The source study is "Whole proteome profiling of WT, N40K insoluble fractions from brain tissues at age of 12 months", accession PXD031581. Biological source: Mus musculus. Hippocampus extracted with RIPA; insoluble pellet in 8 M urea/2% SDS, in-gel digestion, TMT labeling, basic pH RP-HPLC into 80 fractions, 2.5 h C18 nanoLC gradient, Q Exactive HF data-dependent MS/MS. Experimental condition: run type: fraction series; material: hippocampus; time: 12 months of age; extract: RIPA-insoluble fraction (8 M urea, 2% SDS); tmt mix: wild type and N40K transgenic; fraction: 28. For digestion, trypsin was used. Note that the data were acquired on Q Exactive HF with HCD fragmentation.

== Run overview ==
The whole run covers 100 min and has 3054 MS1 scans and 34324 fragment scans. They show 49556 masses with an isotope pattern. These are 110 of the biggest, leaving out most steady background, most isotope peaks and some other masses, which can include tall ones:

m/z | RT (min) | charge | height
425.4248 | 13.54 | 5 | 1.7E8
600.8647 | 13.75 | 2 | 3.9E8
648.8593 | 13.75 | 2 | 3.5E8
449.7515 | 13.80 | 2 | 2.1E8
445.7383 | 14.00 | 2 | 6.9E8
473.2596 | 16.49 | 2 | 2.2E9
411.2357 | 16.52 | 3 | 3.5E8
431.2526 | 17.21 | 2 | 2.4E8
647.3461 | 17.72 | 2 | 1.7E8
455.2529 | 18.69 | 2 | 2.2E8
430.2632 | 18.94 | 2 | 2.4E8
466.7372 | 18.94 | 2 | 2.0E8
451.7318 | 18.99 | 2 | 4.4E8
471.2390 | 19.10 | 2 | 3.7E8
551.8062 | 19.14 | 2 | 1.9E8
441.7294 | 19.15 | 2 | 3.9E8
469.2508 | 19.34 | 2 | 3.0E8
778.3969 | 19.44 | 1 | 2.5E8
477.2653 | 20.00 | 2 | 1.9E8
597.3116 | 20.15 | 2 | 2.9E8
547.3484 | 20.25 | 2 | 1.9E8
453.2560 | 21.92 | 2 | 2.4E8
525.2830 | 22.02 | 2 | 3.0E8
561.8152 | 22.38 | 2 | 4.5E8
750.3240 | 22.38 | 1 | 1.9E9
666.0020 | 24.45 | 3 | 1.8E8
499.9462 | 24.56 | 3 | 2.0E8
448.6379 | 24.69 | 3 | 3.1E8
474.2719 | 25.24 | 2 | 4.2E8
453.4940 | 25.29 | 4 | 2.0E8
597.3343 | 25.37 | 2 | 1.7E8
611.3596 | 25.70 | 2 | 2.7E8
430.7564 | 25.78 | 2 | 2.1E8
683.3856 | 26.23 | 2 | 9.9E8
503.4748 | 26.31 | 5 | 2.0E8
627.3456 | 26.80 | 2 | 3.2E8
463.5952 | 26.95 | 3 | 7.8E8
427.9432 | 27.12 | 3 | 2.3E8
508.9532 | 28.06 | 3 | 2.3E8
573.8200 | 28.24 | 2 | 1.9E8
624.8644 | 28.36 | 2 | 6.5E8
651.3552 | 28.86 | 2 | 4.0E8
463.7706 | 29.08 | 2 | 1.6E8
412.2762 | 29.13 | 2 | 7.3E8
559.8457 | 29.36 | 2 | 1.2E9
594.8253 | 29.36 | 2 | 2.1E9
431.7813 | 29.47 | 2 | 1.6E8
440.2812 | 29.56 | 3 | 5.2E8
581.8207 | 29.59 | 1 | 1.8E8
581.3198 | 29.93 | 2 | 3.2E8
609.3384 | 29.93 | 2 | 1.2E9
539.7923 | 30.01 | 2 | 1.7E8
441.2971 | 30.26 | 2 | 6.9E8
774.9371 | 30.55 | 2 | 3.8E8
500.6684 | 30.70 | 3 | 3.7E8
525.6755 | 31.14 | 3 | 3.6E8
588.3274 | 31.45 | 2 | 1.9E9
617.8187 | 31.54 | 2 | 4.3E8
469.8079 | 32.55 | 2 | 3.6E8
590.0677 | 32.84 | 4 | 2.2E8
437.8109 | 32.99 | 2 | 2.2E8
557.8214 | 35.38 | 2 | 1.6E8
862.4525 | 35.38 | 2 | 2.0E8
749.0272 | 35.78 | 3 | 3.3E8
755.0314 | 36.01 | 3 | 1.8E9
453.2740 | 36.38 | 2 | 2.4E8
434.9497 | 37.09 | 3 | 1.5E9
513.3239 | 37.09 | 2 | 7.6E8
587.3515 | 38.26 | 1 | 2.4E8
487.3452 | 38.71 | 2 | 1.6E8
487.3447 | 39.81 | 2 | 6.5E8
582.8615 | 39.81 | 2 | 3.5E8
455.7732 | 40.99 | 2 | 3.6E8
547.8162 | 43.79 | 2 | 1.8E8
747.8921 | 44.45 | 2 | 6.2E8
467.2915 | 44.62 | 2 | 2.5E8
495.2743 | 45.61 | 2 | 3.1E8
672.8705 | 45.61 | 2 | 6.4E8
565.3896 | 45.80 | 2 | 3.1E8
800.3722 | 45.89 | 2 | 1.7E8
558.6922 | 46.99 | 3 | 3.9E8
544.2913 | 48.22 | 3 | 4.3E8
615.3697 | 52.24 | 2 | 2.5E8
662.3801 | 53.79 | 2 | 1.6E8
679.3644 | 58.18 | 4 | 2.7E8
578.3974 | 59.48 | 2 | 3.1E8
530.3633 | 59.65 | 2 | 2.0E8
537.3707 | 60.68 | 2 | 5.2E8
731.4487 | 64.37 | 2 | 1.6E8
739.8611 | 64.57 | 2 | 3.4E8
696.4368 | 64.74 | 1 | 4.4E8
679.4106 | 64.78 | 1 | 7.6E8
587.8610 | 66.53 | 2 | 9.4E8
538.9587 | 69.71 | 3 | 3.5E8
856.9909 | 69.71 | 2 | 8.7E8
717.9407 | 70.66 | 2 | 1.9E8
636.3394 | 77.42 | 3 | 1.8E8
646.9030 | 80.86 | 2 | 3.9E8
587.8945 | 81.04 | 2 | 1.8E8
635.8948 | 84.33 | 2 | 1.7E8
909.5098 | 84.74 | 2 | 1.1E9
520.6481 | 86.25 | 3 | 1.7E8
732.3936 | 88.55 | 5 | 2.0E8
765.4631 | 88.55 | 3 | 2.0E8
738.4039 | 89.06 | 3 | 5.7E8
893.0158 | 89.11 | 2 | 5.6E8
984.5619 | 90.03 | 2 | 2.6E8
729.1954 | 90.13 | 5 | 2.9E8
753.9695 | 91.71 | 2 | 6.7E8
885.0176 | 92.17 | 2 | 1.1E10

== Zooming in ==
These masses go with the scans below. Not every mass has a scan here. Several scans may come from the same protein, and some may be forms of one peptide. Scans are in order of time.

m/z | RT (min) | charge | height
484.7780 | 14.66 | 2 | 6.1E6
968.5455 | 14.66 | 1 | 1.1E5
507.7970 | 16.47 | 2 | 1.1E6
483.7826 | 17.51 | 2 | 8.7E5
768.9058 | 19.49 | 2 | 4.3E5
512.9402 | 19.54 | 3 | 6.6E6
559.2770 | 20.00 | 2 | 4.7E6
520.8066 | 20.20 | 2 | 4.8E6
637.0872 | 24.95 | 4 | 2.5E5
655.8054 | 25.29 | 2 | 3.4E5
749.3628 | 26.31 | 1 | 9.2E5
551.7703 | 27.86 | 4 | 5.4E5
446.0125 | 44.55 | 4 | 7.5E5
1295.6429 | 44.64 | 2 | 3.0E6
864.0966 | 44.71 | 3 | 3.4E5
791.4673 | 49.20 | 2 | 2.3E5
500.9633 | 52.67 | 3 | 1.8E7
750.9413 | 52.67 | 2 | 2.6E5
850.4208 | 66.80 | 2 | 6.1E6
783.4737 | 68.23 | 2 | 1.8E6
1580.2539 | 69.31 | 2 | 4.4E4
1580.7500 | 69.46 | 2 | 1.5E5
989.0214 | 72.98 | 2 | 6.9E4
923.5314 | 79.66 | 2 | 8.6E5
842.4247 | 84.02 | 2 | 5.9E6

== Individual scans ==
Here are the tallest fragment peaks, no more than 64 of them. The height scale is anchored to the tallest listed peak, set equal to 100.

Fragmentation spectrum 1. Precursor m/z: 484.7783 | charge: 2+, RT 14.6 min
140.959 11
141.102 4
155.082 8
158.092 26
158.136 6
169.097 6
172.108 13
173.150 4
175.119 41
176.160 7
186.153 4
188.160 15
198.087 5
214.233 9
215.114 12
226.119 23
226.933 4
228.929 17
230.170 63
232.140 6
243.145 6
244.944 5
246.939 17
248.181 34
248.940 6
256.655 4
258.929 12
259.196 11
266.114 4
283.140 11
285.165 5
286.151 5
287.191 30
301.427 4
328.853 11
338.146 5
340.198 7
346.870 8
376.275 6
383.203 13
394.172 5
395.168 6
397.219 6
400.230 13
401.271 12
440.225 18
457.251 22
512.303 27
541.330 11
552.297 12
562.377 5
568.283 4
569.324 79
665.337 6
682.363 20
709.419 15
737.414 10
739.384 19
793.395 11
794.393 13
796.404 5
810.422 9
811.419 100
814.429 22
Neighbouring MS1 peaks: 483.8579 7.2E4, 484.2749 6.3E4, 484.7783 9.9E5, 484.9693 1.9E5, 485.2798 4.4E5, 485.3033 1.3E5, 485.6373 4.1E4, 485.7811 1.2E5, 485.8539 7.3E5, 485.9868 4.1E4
Identified fragments: {"175.119": "y1", "232.140": "y2", "400.230": "y4", "457.251": "y5", "682.363": "y7", "287.191": "b1", "512.303": "b3", "569.324": "b4", "737.414": "b6", "158.092": "y1-NH3", "215.114": "y2-NH3", "285.165": "y3-H2O", "286.151": "y3-NH3", "383.203": "y4-NH3", "440.225": "y5-NH3", "568.283": "y6-NH3", "665.337": "y7-NH3", "552.297": "b4-NH3", "259.196": "a1", "541.330": "a4", "709.419": "a6", "226.119": "internal GPA", "283.140": "internal PQG", "230.170": "intact tag"}
What it could be:
  [TMT6plex]-GPQGPAGR [98%]

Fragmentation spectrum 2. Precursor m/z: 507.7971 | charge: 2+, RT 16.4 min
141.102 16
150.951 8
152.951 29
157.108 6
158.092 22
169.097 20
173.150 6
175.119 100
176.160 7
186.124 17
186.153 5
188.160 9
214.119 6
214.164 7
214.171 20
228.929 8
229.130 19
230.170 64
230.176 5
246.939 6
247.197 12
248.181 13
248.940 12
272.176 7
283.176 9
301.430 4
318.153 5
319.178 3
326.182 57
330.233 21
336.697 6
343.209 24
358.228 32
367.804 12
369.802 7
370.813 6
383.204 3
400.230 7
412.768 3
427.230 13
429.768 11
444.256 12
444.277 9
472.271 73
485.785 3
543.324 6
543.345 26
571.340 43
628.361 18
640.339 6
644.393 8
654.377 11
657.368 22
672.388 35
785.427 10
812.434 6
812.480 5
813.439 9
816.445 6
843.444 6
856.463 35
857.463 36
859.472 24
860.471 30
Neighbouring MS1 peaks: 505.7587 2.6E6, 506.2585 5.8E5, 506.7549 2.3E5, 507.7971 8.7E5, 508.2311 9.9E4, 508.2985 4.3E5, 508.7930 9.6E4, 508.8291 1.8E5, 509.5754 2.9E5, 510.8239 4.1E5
Identified fragments: {"175.119": "y1", "343.209": "y3", "444.256": "y4", "543.324": "y5", "657.368": "y6", "358.228": "b1", "472.271": "b2", "571.340": "b3", "672.388": "b4", "157.108": "y1-H2O", "158.092": "y1-NH3", "229.130": "y2-NH3", "326.182": "y3-NH3", "427.230": "y4-NH3", "214.119": "y4-NH3++", "640.339": "y6-NH3", "654.377": "b4-H2O", "330.233": "a1", "444.277": "a2", "543.345": "a3", "644.393": "a4", "141.102": "internal PA-CO", "169.097": "internal PA", "230.170": "intact tag"}
What it could be:
  [TMT6plex]-QNVTPAR [98%]

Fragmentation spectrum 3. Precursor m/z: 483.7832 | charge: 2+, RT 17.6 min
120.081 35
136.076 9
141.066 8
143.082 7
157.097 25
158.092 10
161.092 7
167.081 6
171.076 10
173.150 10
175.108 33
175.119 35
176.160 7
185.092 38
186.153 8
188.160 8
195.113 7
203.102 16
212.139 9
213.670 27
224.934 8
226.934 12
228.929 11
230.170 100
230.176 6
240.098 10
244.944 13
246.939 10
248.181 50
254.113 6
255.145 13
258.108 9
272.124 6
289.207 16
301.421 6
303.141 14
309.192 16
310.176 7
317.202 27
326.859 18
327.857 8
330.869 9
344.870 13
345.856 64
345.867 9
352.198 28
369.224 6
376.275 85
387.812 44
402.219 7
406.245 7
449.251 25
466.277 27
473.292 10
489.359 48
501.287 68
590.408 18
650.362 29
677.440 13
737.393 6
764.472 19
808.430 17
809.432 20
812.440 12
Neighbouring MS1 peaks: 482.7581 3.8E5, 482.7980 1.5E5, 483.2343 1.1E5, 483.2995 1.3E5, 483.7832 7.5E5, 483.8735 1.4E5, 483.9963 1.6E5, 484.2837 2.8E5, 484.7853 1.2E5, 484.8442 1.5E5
Identified fragments: {"175.119": "y1", "369.224": "y3", "466.277": "y4", "650.362": "y6", "317.202": "b1", "501.287": "b3", "158.092": "y1-NH3", "255.145": "y2-NH3", "352.198": "y3-NH3", "449.251": "y4-NH3", "289.207": "a1", "473.292": "a3", "230.170": "intact tag"}
What it could be:
  [TMT6plex]-SPSPPPR [90%]

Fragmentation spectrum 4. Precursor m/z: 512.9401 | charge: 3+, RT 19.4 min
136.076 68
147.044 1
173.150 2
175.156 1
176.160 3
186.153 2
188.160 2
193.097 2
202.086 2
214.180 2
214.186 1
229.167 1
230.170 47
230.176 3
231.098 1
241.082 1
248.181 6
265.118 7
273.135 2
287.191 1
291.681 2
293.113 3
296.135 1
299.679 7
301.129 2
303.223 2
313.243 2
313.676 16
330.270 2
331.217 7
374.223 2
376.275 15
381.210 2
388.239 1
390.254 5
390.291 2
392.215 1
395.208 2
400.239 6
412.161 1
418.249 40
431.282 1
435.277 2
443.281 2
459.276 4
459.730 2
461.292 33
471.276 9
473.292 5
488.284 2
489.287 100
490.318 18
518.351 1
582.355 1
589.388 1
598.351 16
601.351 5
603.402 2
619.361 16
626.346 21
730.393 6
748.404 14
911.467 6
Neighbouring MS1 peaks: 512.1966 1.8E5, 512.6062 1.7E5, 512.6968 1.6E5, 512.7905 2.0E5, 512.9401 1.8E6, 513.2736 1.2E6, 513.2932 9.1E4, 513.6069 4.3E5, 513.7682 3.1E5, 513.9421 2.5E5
Identified fragments: {"376.275": "y1", "490.318": "y2", "619.361": "y3", "748.404": "y4", "911.467": "y5", "331.217": "b1", "418.249": "b2", "489.287": "b3", "626.346": "b4", "313.676": "b4++", "395.208": "b5++", "459.730": "b6++", "473.292": "y2-NH3", "601.351": "y3-H2O", "730.393": "y4-H2O", "400.239": "b2-H2O", "471.276": "b3-H2O", "303.223": "a1", "390.254": "a2", "461.292": "a3", "598.351": "a4", "265.118": "internal YE-CO", "273.135": "internal HY-CO", "293.113": "internal YE", "296.135": "internal SAH", "301.129": "internal HY", "136.076": "Y immonium", "230.170": "intact tag"}
What it could be:
  [TMT6plex]-TSAHYEENK[TMT6plex] [99%]

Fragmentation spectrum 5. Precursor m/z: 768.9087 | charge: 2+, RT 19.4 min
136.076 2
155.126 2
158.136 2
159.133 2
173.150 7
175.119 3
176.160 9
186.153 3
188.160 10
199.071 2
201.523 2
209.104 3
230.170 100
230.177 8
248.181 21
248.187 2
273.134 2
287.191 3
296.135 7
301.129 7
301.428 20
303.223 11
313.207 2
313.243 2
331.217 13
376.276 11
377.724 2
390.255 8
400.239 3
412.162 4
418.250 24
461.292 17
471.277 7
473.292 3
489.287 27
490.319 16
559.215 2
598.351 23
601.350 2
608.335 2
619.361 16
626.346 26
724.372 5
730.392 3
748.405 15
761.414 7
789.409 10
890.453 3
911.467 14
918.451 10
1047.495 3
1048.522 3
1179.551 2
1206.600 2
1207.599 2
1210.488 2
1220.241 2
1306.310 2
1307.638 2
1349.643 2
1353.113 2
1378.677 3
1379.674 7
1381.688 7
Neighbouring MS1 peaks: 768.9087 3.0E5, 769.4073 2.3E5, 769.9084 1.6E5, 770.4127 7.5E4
The same neutral mass as scan 4, in a different charge state and at about the same time. The peaks in common include that scan's b2, b3, b4, y1, y2, y3, y4 and y5.
Identified fragments: {"376.276": "y1", "490.319": "y2", "619.361": "y3", "748.405": "y4", "911.467": "y5", "1048.522": "y6", "1206.600": "y8", "331.217": "b1", "418.250": "b2", "489.287": "b3", "626.346": "b4", "789.409": "b5", "918.451": "b6", "1047.495": "b7", "473.292": "y2-NH3", "601.350": "y3-H2O", "730.392": "y4-H2O", "400.239": "b2-H2O", "471.277": "b3-H2O", "608.335": "b4-H2O", "303.223": "a1", "390.255": "a2", "461.292": "a3", "598.351": "a4", "761.414": "a5", "890.453": "a6", "209.104": "internal AH", "273.134": "internal HY-CO", "296.135": "internal SAH", "301.129": "internal HY", "559.215": "internal HYEE", "136.076": "Y immonium", "230.170": "intact tag", "1207.599": "y8 13C"}
What it could be:
  [TMT6plex]-TSAHYEENK[TMT6plex] [99%]

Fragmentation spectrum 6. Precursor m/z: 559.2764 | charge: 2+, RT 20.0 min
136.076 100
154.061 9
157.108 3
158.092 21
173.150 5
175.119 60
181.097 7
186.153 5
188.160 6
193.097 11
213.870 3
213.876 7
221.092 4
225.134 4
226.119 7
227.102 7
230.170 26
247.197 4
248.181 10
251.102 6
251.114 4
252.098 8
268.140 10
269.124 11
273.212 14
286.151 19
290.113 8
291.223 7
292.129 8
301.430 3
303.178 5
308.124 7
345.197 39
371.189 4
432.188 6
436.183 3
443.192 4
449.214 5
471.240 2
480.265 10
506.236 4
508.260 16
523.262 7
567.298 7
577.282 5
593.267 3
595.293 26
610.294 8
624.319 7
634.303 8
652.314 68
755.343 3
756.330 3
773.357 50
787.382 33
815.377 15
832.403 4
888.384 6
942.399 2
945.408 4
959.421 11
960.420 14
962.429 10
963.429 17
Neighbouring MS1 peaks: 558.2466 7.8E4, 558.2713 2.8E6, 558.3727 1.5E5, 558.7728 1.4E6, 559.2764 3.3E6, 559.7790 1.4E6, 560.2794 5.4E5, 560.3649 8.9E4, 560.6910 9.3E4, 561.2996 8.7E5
Identified fragments: {"175.119": "y1", "303.178": "y2", "523.262": "y4", "610.294": "y5", "773.357": "y6", "345.197": "b1", "508.260": "b2", "595.293": "b3", "652.314": "b4", "815.377": "b5", "157.108": "y1-H2O", "158.092": "y1-NH3", "286.151": "y2-NH3", "449.214": "y3-NH3", "506.236": "y4-NH3", "593.267": "y5-NH3", "755.343": "y6-H2O", "756.330": "y6-NH3", "577.282": "b3-H2O", "634.303": "b4-H2O", "480.265": "a2", "567.298": "a3", "624.319": "a4", "787.382": "a5", "193.097": "internal GY-CO", "221.092": "internal GY", "251.102": "internal YS", "290.113": "internal YSG-H2O", "292.129": "internal YQ", "308.124": "internal YSG", "436.183": "internal SGYQ", "136.076": "Y immonium", "230.170": "intact tag"}
What it could be:
  [TMT6plex]-DYSGYQR [99%]

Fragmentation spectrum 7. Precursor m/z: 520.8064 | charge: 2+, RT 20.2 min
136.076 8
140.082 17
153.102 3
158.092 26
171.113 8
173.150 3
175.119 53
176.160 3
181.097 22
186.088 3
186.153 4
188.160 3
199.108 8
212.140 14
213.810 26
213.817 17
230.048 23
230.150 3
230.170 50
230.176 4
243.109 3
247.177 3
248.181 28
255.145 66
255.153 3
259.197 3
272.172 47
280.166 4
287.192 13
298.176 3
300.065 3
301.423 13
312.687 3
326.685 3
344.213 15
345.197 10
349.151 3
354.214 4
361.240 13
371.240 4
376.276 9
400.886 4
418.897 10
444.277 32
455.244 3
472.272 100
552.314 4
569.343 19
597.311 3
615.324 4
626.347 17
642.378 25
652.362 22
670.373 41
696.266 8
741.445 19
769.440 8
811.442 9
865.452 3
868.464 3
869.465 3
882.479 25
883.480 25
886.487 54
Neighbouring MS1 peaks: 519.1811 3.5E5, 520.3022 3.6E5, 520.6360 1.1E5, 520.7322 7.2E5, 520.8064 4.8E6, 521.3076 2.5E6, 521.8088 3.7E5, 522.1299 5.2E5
Identified fragments: {"175.119": "y1", "272.172": "y2", "371.240": "y3", "569.343": "y5", "287.192": "b1", "344.213": "b2", "472.272": "b3", "670.373": "b5", "769.440": "b6", "158.092": "y1-NH3", "255.145": "y2-NH3", "354.214": "y3-NH3", "552.314": "y5-NH3", "455.244": "b3-NH3", "652.362": "b5-H2O", "259.197": "a1", "444.277": "a3", "642.378": "a5", "741.445": "a6", "171.113": "internal PT-CO", "181.097": "internal PT-H2O", "186.088": "internal GQ", "199.108": "internal PT", "280.166": "internal PTV-H2O", "298.176": "internal PTV", "230.170": "intact tag"}
What it could be:
  [TMT6plex]-GGQPTVPR [99%]

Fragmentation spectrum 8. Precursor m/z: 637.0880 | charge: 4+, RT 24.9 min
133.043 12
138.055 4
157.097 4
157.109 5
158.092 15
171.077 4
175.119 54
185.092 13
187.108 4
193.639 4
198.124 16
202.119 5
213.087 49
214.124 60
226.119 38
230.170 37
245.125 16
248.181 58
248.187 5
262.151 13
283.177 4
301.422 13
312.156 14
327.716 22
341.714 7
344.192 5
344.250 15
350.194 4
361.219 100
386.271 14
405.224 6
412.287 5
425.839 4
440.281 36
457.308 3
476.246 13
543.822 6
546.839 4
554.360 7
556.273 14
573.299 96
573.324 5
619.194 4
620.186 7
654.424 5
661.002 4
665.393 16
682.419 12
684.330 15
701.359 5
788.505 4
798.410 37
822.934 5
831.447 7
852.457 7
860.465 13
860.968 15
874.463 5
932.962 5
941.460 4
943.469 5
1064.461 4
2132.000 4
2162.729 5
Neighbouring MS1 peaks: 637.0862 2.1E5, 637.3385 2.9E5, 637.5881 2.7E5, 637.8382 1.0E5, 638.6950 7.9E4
Identified fragments: {"175.119": "y1", "262.151": "y2", "361.219": "y3", "476.246": "y4", "573.299": "y5", "701.359": "y6", "798.410": "y7", "386.271": "b1", "193.639": "b1++", "457.308": "b2", "554.360": "b3", "682.419": "b4", "341.714": "b4++", "874.463": "b15++", "157.109": "y1-H2O", "158.092": "y1-NH3", "245.125": "y2-NH3", "344.192": "y3-NH3", "556.273": "y5-NH3", "684.330": "y6-NH3", "440.281": "b2-NH3", "665.393": "b4-NH3", "543.822": "b8-NH3++", "654.424": "a4", "157.097": "internal SP-CO", "185.092": "internal SP", "187.108": "internal VS", "198.124": "internal PQ-CO", "213.087": "internal PD", "226.119": "internal PQ", "312.156": "internal PDV", "133.043": "C(cam) immonium", "230.170": "intact tag"}
What it could be:
  [TMT6plex]-RAPQPPARPATC[Carbamidomethyl]AGSPQPDVSR [99%]

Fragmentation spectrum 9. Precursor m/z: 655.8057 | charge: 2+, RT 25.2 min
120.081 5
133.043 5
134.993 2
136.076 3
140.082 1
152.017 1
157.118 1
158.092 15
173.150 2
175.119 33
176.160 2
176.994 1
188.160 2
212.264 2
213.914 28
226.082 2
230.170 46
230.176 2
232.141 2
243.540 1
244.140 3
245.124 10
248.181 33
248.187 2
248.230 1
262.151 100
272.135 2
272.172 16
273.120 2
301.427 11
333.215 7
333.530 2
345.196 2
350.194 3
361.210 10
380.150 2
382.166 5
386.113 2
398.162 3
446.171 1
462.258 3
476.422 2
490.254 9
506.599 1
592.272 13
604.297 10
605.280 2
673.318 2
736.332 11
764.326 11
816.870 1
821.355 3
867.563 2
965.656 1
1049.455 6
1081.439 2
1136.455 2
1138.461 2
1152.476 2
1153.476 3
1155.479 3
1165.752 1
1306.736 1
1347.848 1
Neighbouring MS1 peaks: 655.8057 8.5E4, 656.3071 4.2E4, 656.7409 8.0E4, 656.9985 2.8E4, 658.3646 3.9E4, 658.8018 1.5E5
Identified fragments: {"175.119": "y1", "262.151": "y2", "821.355": "y7", "361.210": "b1", "490.254": "b2", "604.297": "b3", "764.326": "b4", "1049.455": "b7", "158.092": "y1-NH3", "244.140": "y2-H2O", "245.124": "y2-NH3", "333.215": "a1", "462.258": "a2", "736.332": "a4", "446.171": "internal C[Carbamidomethyl]LGD", "133.043": "C(cam) immonium", "230.170": "intact tag"}
What it could be:
  [TMT6plex]-MENC[Carbamidomethyl]LGDSR [99%]

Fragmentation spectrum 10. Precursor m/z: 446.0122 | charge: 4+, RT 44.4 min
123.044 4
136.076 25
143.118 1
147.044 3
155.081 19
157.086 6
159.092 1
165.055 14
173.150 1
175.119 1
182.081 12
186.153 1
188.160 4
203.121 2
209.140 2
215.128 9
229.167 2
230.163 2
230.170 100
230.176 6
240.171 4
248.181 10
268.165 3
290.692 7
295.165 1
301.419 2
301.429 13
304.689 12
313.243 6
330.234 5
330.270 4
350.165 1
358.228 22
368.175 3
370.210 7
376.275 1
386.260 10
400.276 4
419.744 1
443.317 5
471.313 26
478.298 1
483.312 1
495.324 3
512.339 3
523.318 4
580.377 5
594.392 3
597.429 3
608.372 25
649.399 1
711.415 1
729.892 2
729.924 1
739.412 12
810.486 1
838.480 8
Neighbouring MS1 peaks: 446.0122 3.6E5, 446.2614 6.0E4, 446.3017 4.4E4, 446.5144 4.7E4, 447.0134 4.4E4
Identified fragments: {"182.081": "y1", "295.165": "y2", "358.228": "b1", "471.313": "b2", "608.372": "b3", "304.689": "b3++", "739.412": "b4", "370.210": "b4++", "838.480": "b5", "419.744": "b5++", "330.234": "a1", "443.317": "a2", "580.377": "a3", "711.415": "a4", "810.486": "a5", "268.165": "internal PGL", "368.175": "internal HMV", "512.339": "internal K[TMT6plex]PG", "594.392": "internal VHK[TMT6plex]", "649.399": "internal HK[TMT6plex]PG", "136.076": "Y immonium", "230.170": "intact tag"}
What it could be:
  [TMT6plex]-QIHMVHK[TMT6plex]PGLY [99%]

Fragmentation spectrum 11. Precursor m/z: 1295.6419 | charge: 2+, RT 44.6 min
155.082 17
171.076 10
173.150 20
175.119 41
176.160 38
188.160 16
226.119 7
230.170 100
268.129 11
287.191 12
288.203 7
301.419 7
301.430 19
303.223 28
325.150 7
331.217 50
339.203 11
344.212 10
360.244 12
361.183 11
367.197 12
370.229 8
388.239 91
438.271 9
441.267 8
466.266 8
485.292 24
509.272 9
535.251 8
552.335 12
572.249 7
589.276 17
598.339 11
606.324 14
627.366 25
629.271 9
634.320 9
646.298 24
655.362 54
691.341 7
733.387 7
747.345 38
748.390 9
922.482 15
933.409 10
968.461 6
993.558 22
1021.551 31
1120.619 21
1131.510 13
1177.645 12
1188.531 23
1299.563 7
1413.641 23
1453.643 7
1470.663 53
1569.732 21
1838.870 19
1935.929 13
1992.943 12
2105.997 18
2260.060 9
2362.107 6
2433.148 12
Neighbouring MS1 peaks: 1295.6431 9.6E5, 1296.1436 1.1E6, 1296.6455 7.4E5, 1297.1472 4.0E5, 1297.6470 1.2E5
Identified fragments: {"175.119": "y1", "361.183": "y3", "589.276": "y5", "646.298": "y6", "747.345": "y7", "933.409": "y9", "1131.510": "y11", "1188.531": "y12", "1413.641": "y14", "1470.663": "y15", "1569.732": "y16", "1838.870": "y19", "1935.929": "y20", "968.461": "y20++", "1992.943": "y21", "2105.997": "y22", "2260.060": "y24", "331.217": "b1", "388.239": "b2", "485.292": "b3", "598.339": "b4", "655.362": "b5", "922.482": "b8", "1021.551": "b9", "1120.619": "b10", "1177.645": "b11", "572.249": "y5-NH3", "629.271": "y6-NH3", "1299.563": "y13-NH3", "1453.643": "y15-NH3", "370.229": "b2-H2O", "303.223": "a1", "360.244": "a2", "627.366": "a5", "993.558": "a9", "155.082": "internal GP", "171.076": "internal P[Oxidation]G", "226.119": "internal PQ", "268.129": "internal GPP[Oxidation]", "325.150": "internal GPP[Oxidation]G", "367.197": "internal PP[Oxidation]GV", "466.266": "internal PP[Oxidation]GVV", "535.251": "internal PP[Oxidation]GPP[Oxidation]G", "230.170": "intact tag"}
What it could be:
  [TMT6plex]-TGPP[Oxidation]GPP[Oxidation]GVVGPQGPTGETGPMGER [75%]
  something unlisted [25%]

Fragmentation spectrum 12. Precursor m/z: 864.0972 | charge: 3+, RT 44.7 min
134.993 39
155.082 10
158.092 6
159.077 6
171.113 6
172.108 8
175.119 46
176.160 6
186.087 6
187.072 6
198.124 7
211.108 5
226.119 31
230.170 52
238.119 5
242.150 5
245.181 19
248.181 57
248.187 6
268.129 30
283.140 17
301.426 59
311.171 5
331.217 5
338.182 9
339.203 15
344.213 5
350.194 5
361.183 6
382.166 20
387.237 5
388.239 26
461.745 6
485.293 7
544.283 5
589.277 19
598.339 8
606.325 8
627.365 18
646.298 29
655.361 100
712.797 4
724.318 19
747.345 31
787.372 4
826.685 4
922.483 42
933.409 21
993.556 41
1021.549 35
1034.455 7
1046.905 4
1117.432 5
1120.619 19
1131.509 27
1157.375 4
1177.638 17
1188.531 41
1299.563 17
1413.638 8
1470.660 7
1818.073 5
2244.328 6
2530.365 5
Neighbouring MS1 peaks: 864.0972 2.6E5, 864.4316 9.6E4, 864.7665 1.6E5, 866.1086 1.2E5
Identified fragments: {"175.119": "y1", "361.183": "y3", "589.277": "y5", "646.298": "y6", "747.345": "y7", "933.409": "y9", "1034.455": "y10", "1131.509": "y11", "1188.531": "y12", "1413.638": "y14", "1470.660": "y15", "331.217": "b1", "388.239": "b2", "485.293": "b3", "598.339": "b4", "655.361": "b5", "922.483": "b8", "1021.549": "b9", "1120.619": "b10", "1177.638": "b11", "158.092": "y1-NH3", "1299.563": "y13-NH3", "627.365": "a5", "993.556": "a9", "155.082": "internal GP", "159.077": "internal TG", "186.087": "internal QG", "187.072": "internal GE", "198.124": "internal PQ-CO", "211.108": "internal PP[Oxidation]", "226.119": "internal PQ", "268.129": "internal GPP[Oxidation]", "283.140": "internal GPQ", "230.170": "intact tag"}
What it could be:
  [TMT6plex]-TGPP[Oxidation]GPP[Oxidation]GVVGPQGPTGETGPMGER [70%]
  something unlisted [30%]

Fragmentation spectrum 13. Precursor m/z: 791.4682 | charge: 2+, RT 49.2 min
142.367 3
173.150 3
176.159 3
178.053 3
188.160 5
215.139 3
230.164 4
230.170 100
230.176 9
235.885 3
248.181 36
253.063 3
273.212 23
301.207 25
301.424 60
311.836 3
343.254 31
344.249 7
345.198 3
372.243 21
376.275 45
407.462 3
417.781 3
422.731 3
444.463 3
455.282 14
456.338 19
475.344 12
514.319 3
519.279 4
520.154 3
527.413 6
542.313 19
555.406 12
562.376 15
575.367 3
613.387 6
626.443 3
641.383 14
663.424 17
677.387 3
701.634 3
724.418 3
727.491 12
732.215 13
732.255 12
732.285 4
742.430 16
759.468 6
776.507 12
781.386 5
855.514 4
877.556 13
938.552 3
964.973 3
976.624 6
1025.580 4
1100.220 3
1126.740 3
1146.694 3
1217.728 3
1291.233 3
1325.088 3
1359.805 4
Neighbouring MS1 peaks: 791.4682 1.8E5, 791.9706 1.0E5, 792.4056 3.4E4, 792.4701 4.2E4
Identified fragments: {"376.275": "y1", "475.344": "y2", "562.376": "y3", "663.424": "y4", "776.507": "y5", "877.556": "y6", "976.624": "y7", "301.207": "b1", "372.243": "b2", "519.279": "b3", "1146.694": "y9-CH4SO", "1217.728": "y10-CH4SO", "455.282": "b3-CH4SO", "542.313": "b4-CH4SO", "641.383": "b5-CH4SO", "742.430": "b6-CH4SO", "855.514": "b7-CH4SO", "273.212": "a1", "344.249": "a2", "759.468": "p-CH4SO++", "230.170": "intact tag"}
What it could be:
  [TMT6plex]-AAM[Oxidation]SVTLTSVK[TMT6plex] [99%]

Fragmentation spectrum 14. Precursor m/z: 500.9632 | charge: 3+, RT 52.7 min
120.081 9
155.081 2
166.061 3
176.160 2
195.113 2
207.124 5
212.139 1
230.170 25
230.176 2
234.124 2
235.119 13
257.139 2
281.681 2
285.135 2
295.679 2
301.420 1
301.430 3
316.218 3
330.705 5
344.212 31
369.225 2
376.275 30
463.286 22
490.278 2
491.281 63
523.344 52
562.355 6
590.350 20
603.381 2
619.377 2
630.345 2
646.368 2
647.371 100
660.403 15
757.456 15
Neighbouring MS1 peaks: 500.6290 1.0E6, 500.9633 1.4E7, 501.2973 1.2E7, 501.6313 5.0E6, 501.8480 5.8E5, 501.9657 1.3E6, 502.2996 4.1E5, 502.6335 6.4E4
Identified fragments: {"376.275": "y1", "523.344": "y2", "660.403": "y3", "330.705": "y3++", "757.456": "y4", "344.212": "b1", "491.281": "b2", "590.350": "b3", "647.371": "b4", "630.345": "b4-NH3", "316.218": "a1", "463.286": "a2", "562.355": "a3", "619.377": "a4", "155.081": "internal GP", "195.113": "internal PP", "207.124": "internal PH-CO", "235.119": "internal PH", "257.139": "internal HF-CO", "285.135": "internal HF", "120.081": "F immonium", "230.170": "intact tag"}
What it could be:
  [TMT6plex]-NFVGPPHFK[TMT6plex] [99%]

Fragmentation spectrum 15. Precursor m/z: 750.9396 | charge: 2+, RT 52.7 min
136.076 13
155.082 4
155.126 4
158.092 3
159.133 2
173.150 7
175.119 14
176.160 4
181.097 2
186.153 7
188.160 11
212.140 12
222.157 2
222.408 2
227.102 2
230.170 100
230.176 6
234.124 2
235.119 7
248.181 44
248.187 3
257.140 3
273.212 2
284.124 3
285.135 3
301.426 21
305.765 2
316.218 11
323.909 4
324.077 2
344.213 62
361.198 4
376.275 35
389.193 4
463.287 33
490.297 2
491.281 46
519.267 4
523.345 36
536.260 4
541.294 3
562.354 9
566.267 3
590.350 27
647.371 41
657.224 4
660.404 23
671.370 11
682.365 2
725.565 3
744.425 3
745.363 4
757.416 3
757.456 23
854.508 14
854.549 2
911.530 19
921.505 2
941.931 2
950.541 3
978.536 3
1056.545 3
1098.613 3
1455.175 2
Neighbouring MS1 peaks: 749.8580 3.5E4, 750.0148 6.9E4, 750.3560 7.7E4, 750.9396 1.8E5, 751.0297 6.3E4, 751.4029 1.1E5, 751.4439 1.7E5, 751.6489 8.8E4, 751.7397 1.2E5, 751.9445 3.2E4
Same neutral mass as scan 14, at another charge and at about the same time. The peaks in common include scan 14's b1, b2, b3, b4, y1, y2, y3 and y4.
Identified fragments: {"376.275": "y1", "523.345": "y2", "660.404": "y3", "757.456": "y4", "854.508": "y5", "911.530": "y6", "344.213": "b1", "491.281": "b2", "590.350": "b3", "647.371": "b4", "744.425": "b5", "978.536": "b7", "316.218": "a1", "463.287": "a2", "562.354": "a3", "950.541": "a7", "155.082": "internal GP", "235.119": "internal PH", "257.140": "internal HF-CO", "285.135": "internal HF", "389.193": "internal GPPH", "230.170": "intact tag"}
What it could be:
  [TMT6plex]-NFVGPPHFK[TMT6plex] [99%]

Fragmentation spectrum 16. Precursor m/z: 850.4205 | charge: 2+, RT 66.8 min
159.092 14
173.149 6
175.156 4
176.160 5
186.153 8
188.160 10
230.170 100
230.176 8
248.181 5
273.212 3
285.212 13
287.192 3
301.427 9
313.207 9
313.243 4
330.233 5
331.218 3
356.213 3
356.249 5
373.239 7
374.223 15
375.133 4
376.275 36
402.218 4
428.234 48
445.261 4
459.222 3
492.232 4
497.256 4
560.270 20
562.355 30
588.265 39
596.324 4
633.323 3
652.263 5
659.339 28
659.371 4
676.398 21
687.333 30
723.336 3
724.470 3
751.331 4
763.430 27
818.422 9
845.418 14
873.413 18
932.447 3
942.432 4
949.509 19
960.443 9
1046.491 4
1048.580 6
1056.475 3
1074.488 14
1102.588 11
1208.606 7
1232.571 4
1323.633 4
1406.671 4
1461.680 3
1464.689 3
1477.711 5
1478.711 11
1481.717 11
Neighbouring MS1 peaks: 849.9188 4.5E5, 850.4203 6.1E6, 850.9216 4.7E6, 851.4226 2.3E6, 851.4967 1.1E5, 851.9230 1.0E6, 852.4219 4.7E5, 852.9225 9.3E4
Identified fragments: {"376.275": "y1", "562.355": "y2", "676.398": "y3", "763.430": "y4", "949.509": "y5", "1048.580": "y6", "1208.606": "y7", "1323.633": "y8", "492.232": "b2", "652.263": "b3", "751.331": "b4", "659.371": "y3-NH3", "428.234": "b2-CH4SO", "588.265": "b3-CH4SO", "687.333": "b4-CH4SO", "873.413": "b5-CH4SO", "960.443": "b6-CH4SO", "1074.488": "b7-CH4SO", "723.336": "a4", "818.422": "p-CH4SO++", "375.133": "internal DC[Carbamidomethyl]V", "159.092": "W immonium", "230.170": "intact tag"}
What it could be:
  [TMT6plex]-M[Oxidation]DC[Carbamidomethyl]VWSNWK[TMT6plex] [99%]

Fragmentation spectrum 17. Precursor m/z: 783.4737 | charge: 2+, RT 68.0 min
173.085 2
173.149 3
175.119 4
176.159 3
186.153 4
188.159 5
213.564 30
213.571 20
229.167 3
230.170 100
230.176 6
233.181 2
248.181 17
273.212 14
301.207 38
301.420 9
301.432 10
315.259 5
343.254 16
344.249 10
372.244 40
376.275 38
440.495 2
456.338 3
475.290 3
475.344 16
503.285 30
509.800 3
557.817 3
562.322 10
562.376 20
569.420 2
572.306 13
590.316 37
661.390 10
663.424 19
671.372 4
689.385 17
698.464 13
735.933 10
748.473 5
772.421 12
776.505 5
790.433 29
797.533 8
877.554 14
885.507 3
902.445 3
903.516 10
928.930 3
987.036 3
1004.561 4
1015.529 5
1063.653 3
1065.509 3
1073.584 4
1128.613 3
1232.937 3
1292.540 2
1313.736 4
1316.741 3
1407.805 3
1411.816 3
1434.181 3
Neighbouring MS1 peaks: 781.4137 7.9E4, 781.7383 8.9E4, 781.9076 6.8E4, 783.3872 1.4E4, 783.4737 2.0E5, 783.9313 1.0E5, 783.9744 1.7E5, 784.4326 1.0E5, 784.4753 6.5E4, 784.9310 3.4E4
Against scan 13, the neutral mass is about 15.99 Da lighter. The peaks in common include scan 13's b1, b2, y1, y2, y3, y4, y5 and y6. Shifted by that mass: that scan's b3 to 503.285.
Identified fragments: {"376.275": "y1", "475.344": "y2", "562.376": "y3", "663.424": "y4", "776.505": "y5", "877.554": "y6", "1063.653": "y8", "301.207": "b1", "372.244": "b2", "503.285": "b3", "590.316": "b4", "689.385": "b5", "790.433": "b6", "903.516": "b7", "1004.561": "b8", "572.306": "b4-H2O", "671.372": "b5-H2O", "772.421": "b6-H2O", "885.507": "b7-H2O", "1073.584": "b9-H2O", "273.212": "a1", "344.249": "a2", "475.290": "a3", "562.322": "a4", "661.390": "a5", "230.170": "intact tag"}
What it could be:
  [TMT6plex]-AAMSVTLTSVK[TMT6plex] [99%]

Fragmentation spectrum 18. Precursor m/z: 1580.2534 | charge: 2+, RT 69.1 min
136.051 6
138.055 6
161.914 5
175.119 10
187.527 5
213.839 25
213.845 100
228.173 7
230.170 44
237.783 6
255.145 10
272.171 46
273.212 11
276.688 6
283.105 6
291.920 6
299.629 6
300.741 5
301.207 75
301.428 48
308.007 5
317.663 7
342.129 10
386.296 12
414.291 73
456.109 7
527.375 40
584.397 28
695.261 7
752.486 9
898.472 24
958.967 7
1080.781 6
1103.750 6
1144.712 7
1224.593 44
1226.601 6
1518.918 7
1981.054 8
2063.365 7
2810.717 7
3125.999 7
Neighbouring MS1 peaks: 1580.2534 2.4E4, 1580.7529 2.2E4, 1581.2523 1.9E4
Identified fragments: {"175.119": "y1", "272.171": "y2", "898.472": "y9", "1224.593": "y13", "301.207": "b1", "414.291": "b2", "527.375": "b3", "584.397": "b4", "752.486": "b6", "255.145": "y2-NH3", "273.212": "a1", "386.296": "a2", "342.129": "internal PED", "230.170": "intact tag"}
What it could be:
  [TMT6plex]-ALLGPAPEDEDEPAADDGPGDQALGAGEPR [90%]

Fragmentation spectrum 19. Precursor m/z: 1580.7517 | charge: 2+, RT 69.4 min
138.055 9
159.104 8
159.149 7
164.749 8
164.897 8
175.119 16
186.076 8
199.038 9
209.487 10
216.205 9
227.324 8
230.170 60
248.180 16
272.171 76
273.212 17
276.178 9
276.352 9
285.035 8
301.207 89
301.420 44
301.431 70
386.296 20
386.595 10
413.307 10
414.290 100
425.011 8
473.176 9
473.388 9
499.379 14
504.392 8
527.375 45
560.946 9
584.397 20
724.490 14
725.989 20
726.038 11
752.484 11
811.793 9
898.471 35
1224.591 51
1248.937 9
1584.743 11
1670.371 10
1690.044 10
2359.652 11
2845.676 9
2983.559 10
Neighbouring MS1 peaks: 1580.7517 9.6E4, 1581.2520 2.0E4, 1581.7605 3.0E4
Identified fragments: {"175.119": "y1", "272.171": "y2", "898.471": "y9", "1224.591": "y13", "301.207": "b1", "414.290": "b2", "527.375": "b3", "584.397": "b4", "752.484": "b6", "273.212": "a1", "386.296": "a2", "499.379": "a3", "724.490": "a6", "230.170": "intact tag"}
What it could be:
  [TMT6plex]-ALLGPAPEDEDEPAADDGPGDQALGAGEPR selected as M+1 [90%]

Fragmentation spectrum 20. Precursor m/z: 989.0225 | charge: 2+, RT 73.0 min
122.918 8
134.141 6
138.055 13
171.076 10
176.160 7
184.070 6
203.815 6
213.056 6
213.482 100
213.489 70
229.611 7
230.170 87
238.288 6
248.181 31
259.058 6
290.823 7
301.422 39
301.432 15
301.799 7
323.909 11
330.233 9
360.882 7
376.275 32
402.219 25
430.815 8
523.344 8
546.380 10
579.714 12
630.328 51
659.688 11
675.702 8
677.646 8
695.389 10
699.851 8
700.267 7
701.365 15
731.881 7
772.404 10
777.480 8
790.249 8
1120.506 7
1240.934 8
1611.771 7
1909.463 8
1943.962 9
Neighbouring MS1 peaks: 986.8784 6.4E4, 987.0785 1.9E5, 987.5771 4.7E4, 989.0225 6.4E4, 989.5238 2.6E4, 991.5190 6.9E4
Identified fragments: {"376.275": "y1", "523.344": "y2", "695.389": "y4", "402.219": "b2", "630.328": "b4", "701.365": "b5", "772.404": "b6", "230.170": "intact tag"}
What it could be:
  [TMT6plex]-GDLDAAGPNLEGDFK[TMT6plex] [99%]

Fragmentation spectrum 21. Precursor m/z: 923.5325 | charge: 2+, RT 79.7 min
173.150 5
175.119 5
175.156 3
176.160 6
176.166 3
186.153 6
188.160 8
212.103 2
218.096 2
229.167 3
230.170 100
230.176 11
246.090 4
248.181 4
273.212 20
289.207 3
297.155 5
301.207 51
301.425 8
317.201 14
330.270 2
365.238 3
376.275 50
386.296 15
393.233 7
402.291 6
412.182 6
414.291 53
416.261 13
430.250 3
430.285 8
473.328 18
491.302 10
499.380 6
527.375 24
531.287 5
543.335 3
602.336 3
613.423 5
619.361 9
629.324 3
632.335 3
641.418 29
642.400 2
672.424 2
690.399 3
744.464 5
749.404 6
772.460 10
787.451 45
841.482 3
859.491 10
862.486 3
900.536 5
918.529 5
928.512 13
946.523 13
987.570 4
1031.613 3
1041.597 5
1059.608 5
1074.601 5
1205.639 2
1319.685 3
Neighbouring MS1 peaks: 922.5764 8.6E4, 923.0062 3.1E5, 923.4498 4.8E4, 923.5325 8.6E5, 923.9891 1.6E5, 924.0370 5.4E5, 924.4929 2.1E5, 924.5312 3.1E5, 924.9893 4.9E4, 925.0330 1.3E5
Identified fragments: {"376.275": "y1", "491.302": "y2", "619.361": "y3", "690.399": "y4", "787.451": "y5", "900.536": "y6", "987.570": "y7", "1074.601": "y8", "1205.639": "y9", "1319.685": "y10", "301.207": "b1", "414.291": "b2", "527.375": "b3", "641.418": "b4", "772.460": "b5", "859.491": "b6", "946.523": "b7", "1059.608": "b8", "602.336": "y3-NH3", "841.482": "b6-H2O", "928.512": "b7-H2O", "1041.597": "b8-H2O", "273.212": "a1", "386.296": "a2", "499.380": "a3", "613.423": "a4", "744.464": "a5", "918.529": "a7", "1031.613": "a8", "218.096": "internal NM-CO", "246.090": "internal NM", "297.155": "internal PAQ", "412.182": "internal PAQD", "230.170": "intact tag"}
What it could be:
  [TMT6plex]-ALINMSSLPAQDK[TMT6plex] [99%]

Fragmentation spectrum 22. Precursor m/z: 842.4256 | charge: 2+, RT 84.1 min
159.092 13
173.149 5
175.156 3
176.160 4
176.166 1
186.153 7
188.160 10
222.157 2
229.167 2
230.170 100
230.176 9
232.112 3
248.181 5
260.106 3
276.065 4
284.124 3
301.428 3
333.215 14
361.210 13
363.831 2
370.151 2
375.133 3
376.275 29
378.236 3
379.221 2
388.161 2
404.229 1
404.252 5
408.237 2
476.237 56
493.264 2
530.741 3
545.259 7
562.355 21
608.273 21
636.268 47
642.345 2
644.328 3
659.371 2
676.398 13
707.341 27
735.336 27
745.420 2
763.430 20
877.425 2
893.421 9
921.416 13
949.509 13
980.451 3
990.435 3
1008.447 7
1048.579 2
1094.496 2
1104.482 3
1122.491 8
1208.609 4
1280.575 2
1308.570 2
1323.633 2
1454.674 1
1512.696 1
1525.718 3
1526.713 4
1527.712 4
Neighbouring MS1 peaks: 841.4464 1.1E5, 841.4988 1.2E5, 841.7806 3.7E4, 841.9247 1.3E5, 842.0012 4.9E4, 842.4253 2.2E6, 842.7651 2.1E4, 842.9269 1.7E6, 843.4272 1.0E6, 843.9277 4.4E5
Compared with scan 16, this peptide measures about 15.99 Da lighter. Recurring here: scan 16's y1, y2, y3, y4, y5, y6, y7 and y8. Moved by the same mass: scan 16's b2 to 476.237, b3 to 636.268, b4 to 735.336.
Identified fragments: {"376.275": "y1", "562.355": "y2", "676.398": "y3", "763.430": "y4", "949.509": "y5", "1048.579": "y6", "1208.609": "y7", "1323.633": "y8", "361.210": "b1", "476.237": "b2", "636.268": "b3", "735.336": "b4", "921.416": "b5", "1008.447": "b6", "1122.491": "b7", "1308.570": "b8", "659.371": "y3-NH3", "745.420": "y4-H2O", "990.435": "b6-H2O", "1104.482": "b7-H2O", "333.215": "a1", "608.273": "a3", "707.341": "a4", "893.421": "a5", "980.451": "a6", "1094.496": "a7", "1280.575": "a8", "232.112": "internal C[Carbamidomethyl]V-CO", "260.106": "internal C[Carbamidomethyl]V", "276.065": "internal DC[Carbamidomethyl]", "370.151": "internal WSN-H2O", "375.133": "internal DC[Carbamidomethyl]V", "388.161": "internal WSN", "159.092": "W immonium", "230.170": "intact tag"}
What it could be:
  [TMT6plex]-MDC[Carbamidomethyl]VWSNWK[TMT6plex] [99%]

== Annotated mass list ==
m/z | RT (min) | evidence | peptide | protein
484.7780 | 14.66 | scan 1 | [TMT6plex]-GPQGPAGR | Col5a1 (or a close relative)
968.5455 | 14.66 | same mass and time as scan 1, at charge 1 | [TMT6plex]-GPQGPAGR | Col5a1 (or a close relative)
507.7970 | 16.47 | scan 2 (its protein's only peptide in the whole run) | [TMT6plex]-QNVTPAR | Vps13d (rests on one peptide)
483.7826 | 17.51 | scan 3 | [TMT6plex]-SPSPPPR | a variant or close relative of Sorbs2
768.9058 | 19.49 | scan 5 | [TMT6plex]-TSAHYEENK[TMT6plex] | Cyfip2 (or a close relative)
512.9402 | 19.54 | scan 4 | [TMT6plex]-TSAHYEENK[TMT6plex] | Cyfip2 (or a close relative)
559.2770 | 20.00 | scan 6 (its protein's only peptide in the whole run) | [TMT6plex]-DYSGYQR | Caprin1 (rests on one peptide)
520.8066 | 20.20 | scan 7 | [TMT6plex]-GGQPTVPR | Dab2ip
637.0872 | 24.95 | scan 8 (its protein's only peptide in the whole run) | [TMT6plex]-RAPQPPARPATC[Carbamidomethyl]AGSPQPDVSR | Grin2c (rests on one peptide)
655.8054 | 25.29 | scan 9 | [TMT6plex]-MENC[Carbamidomethyl]LGDSR | Lima1
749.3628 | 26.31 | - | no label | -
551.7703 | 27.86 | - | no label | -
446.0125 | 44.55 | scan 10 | [TMT6plex]-QIHMVHK[TMT6plex]PGLY | Sorbs2
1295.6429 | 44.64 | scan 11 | [TMT6plex]-TGPP[Oxidation]GPP[Oxidation]GVVGPQGPTGETGPMGER (uncertain) | Col5a1, if the peptide is right
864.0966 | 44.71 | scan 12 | [TMT6plex]-TGPP[Oxidation]GPP[Oxidation]GVVGPQGPTGETGPMGER (uncertain) | Col5a1, if the peptide is right
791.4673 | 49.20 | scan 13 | [TMT6plex]-AAM[Oxidation]SVTLTSVK[TMT6plex] | Sorbs2
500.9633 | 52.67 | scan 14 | [TMT6plex]-NFVGPPHFK[TMT6plex] | Cyfip2
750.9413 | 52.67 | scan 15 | [TMT6plex]-NFVGPPHFK[TMT6plex] | Cyfip2
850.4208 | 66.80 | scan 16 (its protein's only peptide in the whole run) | [TMT6plex]-M[Oxidation]DC[Carbamidomethyl]VWSNWK[TMT6plex] | Rtn1 (rests on one peptide)
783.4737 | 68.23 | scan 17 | [TMT6plex]-AAMSVTLTSVK[TMT6plex] | Sorbs2
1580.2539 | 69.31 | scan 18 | [TMT6plex]-ALLGPAPEDEDEPAADDGPGDQALGAGEPR | Kifbp
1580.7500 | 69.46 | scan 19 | [TMT6plex]-ALLGPAPEDEDEPAADDGPGDQALGAGEPR selected as M+1 | Kifbp
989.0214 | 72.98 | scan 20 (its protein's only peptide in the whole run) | [TMT6plex]-GDLDAAGPNLEGDFK[TMT6plex] | Ahnak (rests on one peptide)
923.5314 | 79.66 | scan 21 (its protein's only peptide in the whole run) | [TMT6plex]-ALINMSSLPAQDK[TMT6plex] | Ncbp3 (rests on one peptide)
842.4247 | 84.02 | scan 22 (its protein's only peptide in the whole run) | [TMT6plex]-MDC[Carbamidomethyl]VWSNWK[TMT6plex] | Rtn1 (rests on one peptide)

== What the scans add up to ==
- Scans 3, 10, 13 and 17: 3 peptides of Sorbin and SH3 domain-containing protein 2 (Sorbs2, Q3UTJ2) or of its close relatives.
- Scans 4, 5, 14 and 15: 2 peptides of Cytoplasmic FMR1-interacting protein 2 (Cyfip2, Q5SQX6). These scans cover residues 321-329 and 906-914 of its 1253 residues. 1 of the peptides could also come from a close relative.